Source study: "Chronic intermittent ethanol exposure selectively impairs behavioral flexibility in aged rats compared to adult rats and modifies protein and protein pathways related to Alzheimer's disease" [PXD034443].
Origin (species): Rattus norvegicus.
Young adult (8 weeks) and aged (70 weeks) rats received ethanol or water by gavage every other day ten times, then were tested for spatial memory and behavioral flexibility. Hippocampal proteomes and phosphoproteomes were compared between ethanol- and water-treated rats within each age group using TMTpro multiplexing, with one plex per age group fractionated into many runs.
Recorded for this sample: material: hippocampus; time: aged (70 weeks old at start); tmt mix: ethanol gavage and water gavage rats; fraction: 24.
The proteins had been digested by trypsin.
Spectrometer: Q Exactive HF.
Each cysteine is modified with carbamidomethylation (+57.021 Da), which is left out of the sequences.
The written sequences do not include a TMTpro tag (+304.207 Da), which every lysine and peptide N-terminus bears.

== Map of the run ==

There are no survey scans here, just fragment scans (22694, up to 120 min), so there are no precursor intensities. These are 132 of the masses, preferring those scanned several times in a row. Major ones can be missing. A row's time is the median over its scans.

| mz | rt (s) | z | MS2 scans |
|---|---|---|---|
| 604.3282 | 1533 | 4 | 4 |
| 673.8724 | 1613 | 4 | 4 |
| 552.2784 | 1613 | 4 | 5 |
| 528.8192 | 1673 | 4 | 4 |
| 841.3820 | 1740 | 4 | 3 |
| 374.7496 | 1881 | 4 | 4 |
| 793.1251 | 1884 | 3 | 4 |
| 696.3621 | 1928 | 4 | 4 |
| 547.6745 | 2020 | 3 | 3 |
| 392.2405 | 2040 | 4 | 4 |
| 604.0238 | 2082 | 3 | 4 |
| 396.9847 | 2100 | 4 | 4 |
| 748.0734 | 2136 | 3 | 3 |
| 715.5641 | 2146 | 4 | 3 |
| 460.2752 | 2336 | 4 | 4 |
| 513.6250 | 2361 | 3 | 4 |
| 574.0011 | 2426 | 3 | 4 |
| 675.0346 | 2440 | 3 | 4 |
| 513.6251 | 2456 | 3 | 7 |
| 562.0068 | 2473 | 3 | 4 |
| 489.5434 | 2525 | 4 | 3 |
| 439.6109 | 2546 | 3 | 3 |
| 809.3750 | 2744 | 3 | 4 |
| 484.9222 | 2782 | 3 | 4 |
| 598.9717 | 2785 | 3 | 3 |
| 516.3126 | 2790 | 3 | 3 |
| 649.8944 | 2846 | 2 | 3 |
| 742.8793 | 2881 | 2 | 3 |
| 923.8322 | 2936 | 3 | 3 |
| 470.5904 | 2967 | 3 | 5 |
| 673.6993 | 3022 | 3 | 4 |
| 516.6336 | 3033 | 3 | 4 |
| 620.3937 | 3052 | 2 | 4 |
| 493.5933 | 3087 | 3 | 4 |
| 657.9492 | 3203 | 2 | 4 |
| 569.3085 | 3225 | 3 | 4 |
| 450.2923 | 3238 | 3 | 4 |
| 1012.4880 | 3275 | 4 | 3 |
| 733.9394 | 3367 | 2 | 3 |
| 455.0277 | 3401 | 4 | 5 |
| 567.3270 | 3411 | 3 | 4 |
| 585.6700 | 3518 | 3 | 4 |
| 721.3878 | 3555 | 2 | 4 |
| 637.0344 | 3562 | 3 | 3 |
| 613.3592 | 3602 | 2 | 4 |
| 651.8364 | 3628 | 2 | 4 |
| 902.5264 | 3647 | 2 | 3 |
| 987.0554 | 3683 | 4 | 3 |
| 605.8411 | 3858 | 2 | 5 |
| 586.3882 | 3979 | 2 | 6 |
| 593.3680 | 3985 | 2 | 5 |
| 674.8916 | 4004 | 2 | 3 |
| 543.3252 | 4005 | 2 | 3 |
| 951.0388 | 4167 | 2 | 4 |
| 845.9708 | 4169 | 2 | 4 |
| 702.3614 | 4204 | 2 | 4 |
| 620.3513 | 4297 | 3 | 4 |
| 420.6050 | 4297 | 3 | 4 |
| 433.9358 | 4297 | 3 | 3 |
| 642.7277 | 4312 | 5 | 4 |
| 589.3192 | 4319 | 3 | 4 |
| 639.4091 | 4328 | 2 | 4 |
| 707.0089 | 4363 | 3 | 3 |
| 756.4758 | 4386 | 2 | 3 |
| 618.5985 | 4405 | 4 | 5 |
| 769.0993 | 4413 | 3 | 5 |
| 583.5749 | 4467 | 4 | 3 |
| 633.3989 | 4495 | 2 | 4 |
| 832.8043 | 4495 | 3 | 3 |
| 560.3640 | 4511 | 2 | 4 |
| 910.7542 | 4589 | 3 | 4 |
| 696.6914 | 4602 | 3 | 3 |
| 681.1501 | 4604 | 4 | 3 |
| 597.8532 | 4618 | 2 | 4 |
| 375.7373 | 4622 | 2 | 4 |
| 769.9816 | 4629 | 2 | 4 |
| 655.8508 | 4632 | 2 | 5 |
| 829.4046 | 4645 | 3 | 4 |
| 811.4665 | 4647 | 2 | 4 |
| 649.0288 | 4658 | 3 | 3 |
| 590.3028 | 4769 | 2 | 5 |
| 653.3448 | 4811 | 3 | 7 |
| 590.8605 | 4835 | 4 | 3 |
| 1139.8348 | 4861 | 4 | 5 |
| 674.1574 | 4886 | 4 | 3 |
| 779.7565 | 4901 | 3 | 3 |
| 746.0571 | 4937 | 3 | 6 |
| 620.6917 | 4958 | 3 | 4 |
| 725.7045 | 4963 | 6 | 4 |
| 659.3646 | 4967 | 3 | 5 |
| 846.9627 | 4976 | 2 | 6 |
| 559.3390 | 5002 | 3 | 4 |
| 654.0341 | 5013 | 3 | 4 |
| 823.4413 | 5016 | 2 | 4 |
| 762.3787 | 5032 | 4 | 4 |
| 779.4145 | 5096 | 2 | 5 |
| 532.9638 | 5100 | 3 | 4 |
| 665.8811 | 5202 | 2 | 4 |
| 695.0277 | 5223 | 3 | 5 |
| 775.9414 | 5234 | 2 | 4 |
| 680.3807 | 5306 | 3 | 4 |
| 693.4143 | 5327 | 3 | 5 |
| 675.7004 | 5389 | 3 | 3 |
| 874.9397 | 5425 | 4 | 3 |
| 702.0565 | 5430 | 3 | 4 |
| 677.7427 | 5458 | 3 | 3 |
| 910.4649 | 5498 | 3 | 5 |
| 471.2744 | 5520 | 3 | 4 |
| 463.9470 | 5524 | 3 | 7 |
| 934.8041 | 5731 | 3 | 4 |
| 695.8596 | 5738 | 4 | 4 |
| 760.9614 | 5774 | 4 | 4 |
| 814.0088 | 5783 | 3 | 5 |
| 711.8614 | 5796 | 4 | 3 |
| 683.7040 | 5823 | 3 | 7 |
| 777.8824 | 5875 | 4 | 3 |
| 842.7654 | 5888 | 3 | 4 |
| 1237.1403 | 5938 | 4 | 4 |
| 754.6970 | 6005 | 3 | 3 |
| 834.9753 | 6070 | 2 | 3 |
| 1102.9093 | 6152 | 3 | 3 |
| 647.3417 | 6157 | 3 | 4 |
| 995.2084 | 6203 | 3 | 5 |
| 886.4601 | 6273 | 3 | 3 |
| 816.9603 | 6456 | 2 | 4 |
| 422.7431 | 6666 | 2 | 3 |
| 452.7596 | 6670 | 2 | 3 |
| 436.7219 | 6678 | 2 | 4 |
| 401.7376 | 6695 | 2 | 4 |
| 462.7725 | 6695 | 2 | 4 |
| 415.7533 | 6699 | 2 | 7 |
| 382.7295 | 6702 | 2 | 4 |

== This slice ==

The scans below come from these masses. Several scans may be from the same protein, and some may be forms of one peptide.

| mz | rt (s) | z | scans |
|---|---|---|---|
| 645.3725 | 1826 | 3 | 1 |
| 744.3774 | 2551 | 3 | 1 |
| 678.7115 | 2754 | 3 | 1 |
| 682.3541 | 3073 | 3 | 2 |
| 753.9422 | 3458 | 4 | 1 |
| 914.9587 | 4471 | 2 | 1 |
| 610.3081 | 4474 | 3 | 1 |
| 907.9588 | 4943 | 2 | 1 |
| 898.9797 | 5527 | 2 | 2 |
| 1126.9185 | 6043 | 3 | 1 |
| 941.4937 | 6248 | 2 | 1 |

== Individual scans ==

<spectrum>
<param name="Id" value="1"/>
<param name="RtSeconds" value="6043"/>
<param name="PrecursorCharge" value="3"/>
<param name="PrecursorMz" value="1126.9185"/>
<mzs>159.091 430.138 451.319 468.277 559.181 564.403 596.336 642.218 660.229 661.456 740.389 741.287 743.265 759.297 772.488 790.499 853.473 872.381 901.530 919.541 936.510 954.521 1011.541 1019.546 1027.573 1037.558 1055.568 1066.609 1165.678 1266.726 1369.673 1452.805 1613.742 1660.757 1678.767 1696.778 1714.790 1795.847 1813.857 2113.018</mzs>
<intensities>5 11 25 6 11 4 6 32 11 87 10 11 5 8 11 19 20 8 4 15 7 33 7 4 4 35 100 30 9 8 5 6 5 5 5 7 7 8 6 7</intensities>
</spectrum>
Candidate peptides:
1) YQGSLTTPGCDETVIWTVFEEPIK: very high
Annotation: [(451.319, "y_1+"), (564.403, "y_2+"), (661.456, "y_3+"), (790.499, "y_4+"), (919.541, "y_5+"), (1066.609, "y_6+"), (1165.678, "y_7+"), (1266.726, "y_8+"), (1452.805, "y_9+"), (468.277, "b_1+"), (596.336, "b_2+"), (740.389, "b_4+"), (853.473, "b_5+"), (954.521, "b_6+"), (1055.568, "b_7+"), (1369.673, "b_10+"), (1613.742, "b_12+"), (1714.790, "b_13+"), (1813.857, "b_14+"), (2113.018, "b_16+"), (772.488, "y_4-H2O+"), (901.530, "y_5-H2O+"), (936.510, "b_6-H2O+"), (1037.558, "b_7-H2O+"), (1696.778, "b_13-H2O+"), (1795.847, "b_14-H2O+"), (1027.573, "a_7+"), (430.138, "int PGCD"), (559.181, "int PGCDE"), (660.229, "int PGCDET"), (159.091, "immonium W")]

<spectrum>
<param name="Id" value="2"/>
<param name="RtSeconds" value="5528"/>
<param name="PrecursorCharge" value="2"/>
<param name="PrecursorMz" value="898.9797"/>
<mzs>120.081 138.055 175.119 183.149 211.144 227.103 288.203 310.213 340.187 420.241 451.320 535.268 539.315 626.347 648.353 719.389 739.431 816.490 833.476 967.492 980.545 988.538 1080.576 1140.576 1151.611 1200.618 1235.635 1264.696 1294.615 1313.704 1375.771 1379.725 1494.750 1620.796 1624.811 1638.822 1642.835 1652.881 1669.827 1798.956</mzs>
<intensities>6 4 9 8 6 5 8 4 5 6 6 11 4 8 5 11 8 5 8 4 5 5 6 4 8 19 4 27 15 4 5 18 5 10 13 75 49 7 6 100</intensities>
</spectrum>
Candidate peptides:
1) DDLALFCLQELR: high
Annotation: [(175.119, "y_1+"), (288.203, "y_2+"), (420.241, "b_1+"), (535.268, "b_2+"), (648.353, "b_3+"), (719.389, "b_4+"), (120.081, "immonium F")]

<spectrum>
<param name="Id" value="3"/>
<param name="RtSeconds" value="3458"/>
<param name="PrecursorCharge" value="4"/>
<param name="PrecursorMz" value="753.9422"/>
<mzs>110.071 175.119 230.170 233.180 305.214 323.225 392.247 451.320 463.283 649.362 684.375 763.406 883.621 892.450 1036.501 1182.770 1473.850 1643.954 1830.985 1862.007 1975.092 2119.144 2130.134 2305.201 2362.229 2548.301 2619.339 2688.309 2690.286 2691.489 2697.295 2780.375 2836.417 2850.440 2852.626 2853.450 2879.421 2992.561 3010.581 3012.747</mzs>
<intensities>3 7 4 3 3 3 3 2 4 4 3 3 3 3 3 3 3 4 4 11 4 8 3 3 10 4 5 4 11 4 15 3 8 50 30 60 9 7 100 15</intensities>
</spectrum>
Candidate peptides:
1) NQHLEEEVKDLADKK: high
Annotation: [(451.320, "y_1+"), (883.621, "y_2+"), (1182.770, "y_5+"), (684.375, "b_3+"), (1830.985, "b_10+"), (2130.134, "b_13+"), (3012.747, "prec+"), (110.071, "immonium H"), (305.214, "cleaved tag")]

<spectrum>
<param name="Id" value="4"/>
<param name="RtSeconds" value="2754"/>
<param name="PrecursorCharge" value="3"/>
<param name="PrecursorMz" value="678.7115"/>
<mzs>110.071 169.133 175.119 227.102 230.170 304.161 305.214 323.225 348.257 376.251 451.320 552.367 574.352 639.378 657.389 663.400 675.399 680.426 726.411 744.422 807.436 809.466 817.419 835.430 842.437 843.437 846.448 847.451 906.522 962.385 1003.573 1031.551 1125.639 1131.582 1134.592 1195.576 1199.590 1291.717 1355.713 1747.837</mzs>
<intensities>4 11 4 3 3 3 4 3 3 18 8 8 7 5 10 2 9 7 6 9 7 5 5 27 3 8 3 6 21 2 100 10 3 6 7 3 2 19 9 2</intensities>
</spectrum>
Candidate peptides:
1) APTTCPVPPEQTK: very high
Annotation: [(451.320, "y_1+"), (552.367, "y_2+"), (680.426, "y_3+"), (809.466, "y_4+"), (906.522, "y_5+"), (1003.573, "y_6+"), (376.251, "b_1+"), (574.352, "b_3+"), (675.399, "b_4+"), (835.430, "b_5+"), (1031.551, "b_7+"), (663.400, "y_3-NH3+"), (657.389, "b_4-H2O+"), (817.419, "b_5-H2O+"), (348.257, "a_1+"), (807.436, "a_5+"), (227.102, "int PE"), (305.214, "cleaved tag")]

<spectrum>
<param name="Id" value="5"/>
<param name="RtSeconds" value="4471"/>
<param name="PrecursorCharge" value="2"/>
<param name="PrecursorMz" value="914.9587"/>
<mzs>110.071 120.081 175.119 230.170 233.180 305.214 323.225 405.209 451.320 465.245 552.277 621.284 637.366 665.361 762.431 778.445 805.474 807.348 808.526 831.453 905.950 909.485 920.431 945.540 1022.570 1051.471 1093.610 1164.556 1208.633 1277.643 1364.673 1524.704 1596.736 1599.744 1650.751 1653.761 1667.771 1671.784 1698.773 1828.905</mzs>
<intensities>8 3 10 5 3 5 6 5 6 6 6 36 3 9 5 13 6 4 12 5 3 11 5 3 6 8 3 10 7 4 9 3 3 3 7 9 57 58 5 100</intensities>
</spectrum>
Candidate peptides:
1) CSILMLADSETER: very high
Annotation: [(175.119, "y_1+"), (405.209, "y_3+"), (621.284, "y_5+"), (807.348, "y_7+"), (920.431, "y_8+"), (1051.471, "y_9+"), (1164.556, "y_10+"), (1277.643, "y_11+"), (1364.673, "y_12+"), (465.245, "b_1+"), (552.277, "b_2+"), (665.361, "b_3+"), (778.445, "b_4+"), (909.485, "b_5+"), (1022.570, "b_6+"), (1093.610, "b_7+"), (1208.633, "b_8+"), (637.366, "a_3+"), (905.950, "prec-H2O++"), (1828.905, "prec+"), (305.214, "cleaved tag")]

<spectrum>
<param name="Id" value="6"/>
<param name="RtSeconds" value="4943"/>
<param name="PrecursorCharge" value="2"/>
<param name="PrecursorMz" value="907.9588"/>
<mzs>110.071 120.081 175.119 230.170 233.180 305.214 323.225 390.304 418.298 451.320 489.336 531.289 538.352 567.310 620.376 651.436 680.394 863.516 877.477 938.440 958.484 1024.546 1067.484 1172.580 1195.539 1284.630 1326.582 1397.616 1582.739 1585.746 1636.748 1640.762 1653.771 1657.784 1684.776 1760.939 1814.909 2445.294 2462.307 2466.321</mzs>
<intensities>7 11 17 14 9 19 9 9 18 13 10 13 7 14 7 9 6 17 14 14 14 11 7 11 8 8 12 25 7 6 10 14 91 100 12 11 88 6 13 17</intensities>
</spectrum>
Candidate peptides:
1) LAMQEFMEINER: very high
Annotation: [(175.119, "y_1+"), (531.289, "y_4+"), (938.440, "y_7+"), (1067.484, "y_8+"), (1195.539, "y_9+"), (1326.582, "y_10+"), (1397.616, "y_11+"), (418.298, "b_1+"), (489.336, "b_2+"), (620.376, "b_3+"), (877.477, "b_5+"), (1024.546, "b_6+"), (1284.630, "b_8+"), (390.304, "a_1+"), (1814.909, "prec+"), (120.081, "immonium F"), (305.214, "cleaved tag")]

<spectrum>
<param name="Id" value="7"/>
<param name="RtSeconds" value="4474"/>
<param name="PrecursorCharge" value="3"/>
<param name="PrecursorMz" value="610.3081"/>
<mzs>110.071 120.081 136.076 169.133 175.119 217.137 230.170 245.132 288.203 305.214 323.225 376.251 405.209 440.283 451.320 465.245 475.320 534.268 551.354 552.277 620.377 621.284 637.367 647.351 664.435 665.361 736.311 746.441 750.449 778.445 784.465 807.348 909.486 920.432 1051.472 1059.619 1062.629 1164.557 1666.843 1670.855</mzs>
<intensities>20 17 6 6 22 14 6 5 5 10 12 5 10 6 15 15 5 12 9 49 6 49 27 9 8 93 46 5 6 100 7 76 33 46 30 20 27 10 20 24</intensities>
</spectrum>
The same neutral mass as scan 5, at another charge and at about the same time. Shared peaks include that scan's b_5+, y_1+, y_3+, y_5+, y_7+, y_8+, y_9+ and y_10+.
Candidate peptides:
1) CSILMLADSETER: very high
Annotation: [(175.119, "y_1+"), (405.209, "y_3+"), (621.284, "y_5+"), (736.311, "y_6+"), (807.348, "y_7+"), (920.432, "y_8+"), (1051.472, "y_9+"), (1164.557, "y_10+"), (465.245, "b_1+"), (552.277, "b_2+"), (665.361, "b_3+"), (778.445, "b_4+"), (909.486, "b_5+"), (534.268, "b_2-H2O+"), (647.351, "b_3-H2O+"), (637.367, "a_3+"), (750.449, "a_4+"), (217.137, "int LM-CO"), (245.132, "int LM"), (305.214, "cleaved tag")]

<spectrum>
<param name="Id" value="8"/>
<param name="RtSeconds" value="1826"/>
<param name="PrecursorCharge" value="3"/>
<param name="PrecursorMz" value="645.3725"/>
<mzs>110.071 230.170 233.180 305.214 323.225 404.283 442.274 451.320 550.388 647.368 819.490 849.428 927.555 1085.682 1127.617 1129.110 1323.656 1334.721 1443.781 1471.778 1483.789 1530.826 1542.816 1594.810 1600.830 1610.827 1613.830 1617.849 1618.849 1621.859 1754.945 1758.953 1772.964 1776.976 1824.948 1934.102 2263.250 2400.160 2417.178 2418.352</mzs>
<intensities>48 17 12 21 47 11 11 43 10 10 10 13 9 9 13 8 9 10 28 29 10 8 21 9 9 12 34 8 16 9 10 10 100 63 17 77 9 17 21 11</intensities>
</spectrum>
Candidate peptides:
1) VQDSDSKDK: high
Annotation: [(451.320, "y_1+"), (1085.682, "y_4+"), (1530.826, "y_8+"), (404.283, "b_1+"), (647.368, "b_3+"), (849.428, "b_5+"), (1483.789, "b_8+"), (1934.102, "prec+"), (305.214, "cleaved tag")]

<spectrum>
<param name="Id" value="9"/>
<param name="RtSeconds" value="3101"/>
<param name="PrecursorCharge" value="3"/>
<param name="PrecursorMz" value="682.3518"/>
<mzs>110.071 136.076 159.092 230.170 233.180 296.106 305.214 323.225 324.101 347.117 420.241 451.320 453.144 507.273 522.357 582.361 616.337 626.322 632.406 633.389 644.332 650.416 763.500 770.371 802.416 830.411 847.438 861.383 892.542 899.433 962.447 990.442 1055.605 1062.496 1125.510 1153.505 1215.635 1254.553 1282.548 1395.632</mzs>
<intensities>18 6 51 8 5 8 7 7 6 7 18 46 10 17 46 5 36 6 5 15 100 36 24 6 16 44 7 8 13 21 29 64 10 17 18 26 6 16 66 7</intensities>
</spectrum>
Candidate peptides:
1) DSHWCYEIQAK: very high
Annotation: [(451.320, "y_1+"), (522.357, "y_2+"), (650.416, "y_3+"), (763.500, "y_4+"), (892.542, "y_5+"), (1055.605, "y_6+"), (1215.635, "y_7+"), (420.241, "b_1+"), (507.273, "b_2+"), (644.332, "b_3+"), (830.411, "b_4+"), (990.442, "b_5+"), (1153.505, "b_6+"), (1282.548, "b_7+"), (1395.632, "b_8+"), (632.406, "y_3-H2O+"), (633.389, "y_3-NH3+"), (626.322, "b_3-H2O+"), (616.337, "a_3+"), (802.416, "a_4+"), (962.447, "a_5+"), (1125.510, "a_6+"), (1254.553, "a_7+"), (296.106, "int CY-CO"), (324.101, "int CY"), (347.117, "int WC"), (453.144, "int CYE"), (110.071, "immonium H"), (136.076, "immonium Y"), (159.092, "immonium W"), (305.214, "cleaved tag")]

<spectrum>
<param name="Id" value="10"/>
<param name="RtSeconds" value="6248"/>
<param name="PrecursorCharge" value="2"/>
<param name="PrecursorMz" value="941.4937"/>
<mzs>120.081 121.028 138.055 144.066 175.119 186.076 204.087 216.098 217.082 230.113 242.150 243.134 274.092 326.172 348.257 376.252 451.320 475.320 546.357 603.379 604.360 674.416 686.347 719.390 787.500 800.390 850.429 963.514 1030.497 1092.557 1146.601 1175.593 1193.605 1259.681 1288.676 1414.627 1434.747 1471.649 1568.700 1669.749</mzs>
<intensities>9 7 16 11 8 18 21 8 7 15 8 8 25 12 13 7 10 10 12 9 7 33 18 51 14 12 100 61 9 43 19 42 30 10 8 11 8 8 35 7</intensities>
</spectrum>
Candidate peptides:
1) AVEDMLETLQITQS: very high
Annotation: [(376.252, "b_1+"), (475.320, "b_2+"), (604.360, "b_3+"), (719.390, "b_4+"), (850.429, "b_5+"), (963.514, "b_6+"), (1092.557, "b_7+"), (1193.605, "b_8+"), (1434.747, "b_10+"), (216.098, "y_2-H2O+"), (217.082, "y_2-NH3+"), (1175.593, "b_8-H2O+"), (1288.676, "b_9-H2O+"), (348.257, "a_1+"), (230.113, "int TQ"), (242.150, "int LQ"), (243.134, "int LE")]

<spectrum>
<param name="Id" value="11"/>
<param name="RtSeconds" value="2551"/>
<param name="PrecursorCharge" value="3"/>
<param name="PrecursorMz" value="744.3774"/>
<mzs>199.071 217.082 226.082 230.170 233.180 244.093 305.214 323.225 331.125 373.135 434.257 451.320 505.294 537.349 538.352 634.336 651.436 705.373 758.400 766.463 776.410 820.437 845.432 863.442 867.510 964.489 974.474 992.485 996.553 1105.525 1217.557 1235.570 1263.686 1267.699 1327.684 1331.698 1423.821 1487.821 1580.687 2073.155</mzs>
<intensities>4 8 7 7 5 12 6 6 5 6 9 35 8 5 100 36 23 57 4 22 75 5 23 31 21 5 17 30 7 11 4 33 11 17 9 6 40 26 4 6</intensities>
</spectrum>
Candidate peptides:
1) EAEAASENEETDISK: very high
Annotation: [(451.320, "y_1+"), (538.352, "y_2+"), (651.436, "y_3+"), (766.463, "y_4+"), (867.510, "y_5+"), (996.553, "y_6+"), (434.257, "b_1+"), (505.294, "b_2+"), (634.336, "b_3+"), (705.373, "b_4+"), (776.410, "b_5+"), (863.442, "b_6+"), (992.485, "b_7+"), (1235.570, "b_9+"), (1580.687, "b_12+"), (758.400, "b_5-H2O+"), (845.432, "b_6-H2O+"), (974.474, "b_7-H2O+"), (1217.557, "b_9-H2O+"), (964.489, "a_7+"), (199.071, "int SE-H2O"), (217.082, "int SE"), (226.082, "int EN-H2O"), (244.093, "int EN"), (331.125, "int SEN"), (373.135, "int ENE"), (305.214, "cleaved tag")]

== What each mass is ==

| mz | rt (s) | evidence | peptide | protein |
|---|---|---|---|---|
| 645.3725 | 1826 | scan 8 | VQDSDSKDK | Ca4 |
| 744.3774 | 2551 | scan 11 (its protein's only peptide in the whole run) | EAEAASENEETDISK | Fryl (rests on one peptide) |
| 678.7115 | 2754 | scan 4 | APTTCPVPPEQTK | Cdc42bpa |
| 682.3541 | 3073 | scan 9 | DSHWCYEIQAK | Ca4 |
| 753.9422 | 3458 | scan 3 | NQHLEEEVKDLADKK | Cdc42bpa |
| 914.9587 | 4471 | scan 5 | CSILMLADSETER | Cdc42bpa |
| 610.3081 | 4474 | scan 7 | CSILMLADSETER | Cdc42bpa |
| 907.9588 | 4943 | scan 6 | LAMQEFMEINER | Cdc42bpa |
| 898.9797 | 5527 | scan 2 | DDLALFCLQELR | Emc2 |
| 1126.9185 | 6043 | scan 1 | YQGSLTTPGCDETVIWTVFEEPIK | Ca4 |
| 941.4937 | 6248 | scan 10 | AVEDMLETLQITQS | Emc2 |

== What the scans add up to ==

- Scans 1, 8 and 9: 3 peptides of Carbonic anhydrase 4 (Ca4, P48284). These scans cover residues 19-29, 151-159 and 217-240 of its 309 residues.
- Scans 2 and 10: 2 peptides of ER membrane protein complex subunit 2 (Emc2, B0BNG0). These scans cover residues 69-80 and 284-297 of its 297 residues.
- Scans 3, 4, 5, 6 and 7: 4 peptides of Serine/threonine-protein kinase MRCK alpha (Cdc42bpa, O54874). These scans cover residues 574-585, 797-811, 1058-1070 and 1177-1189 of its 1732 residues.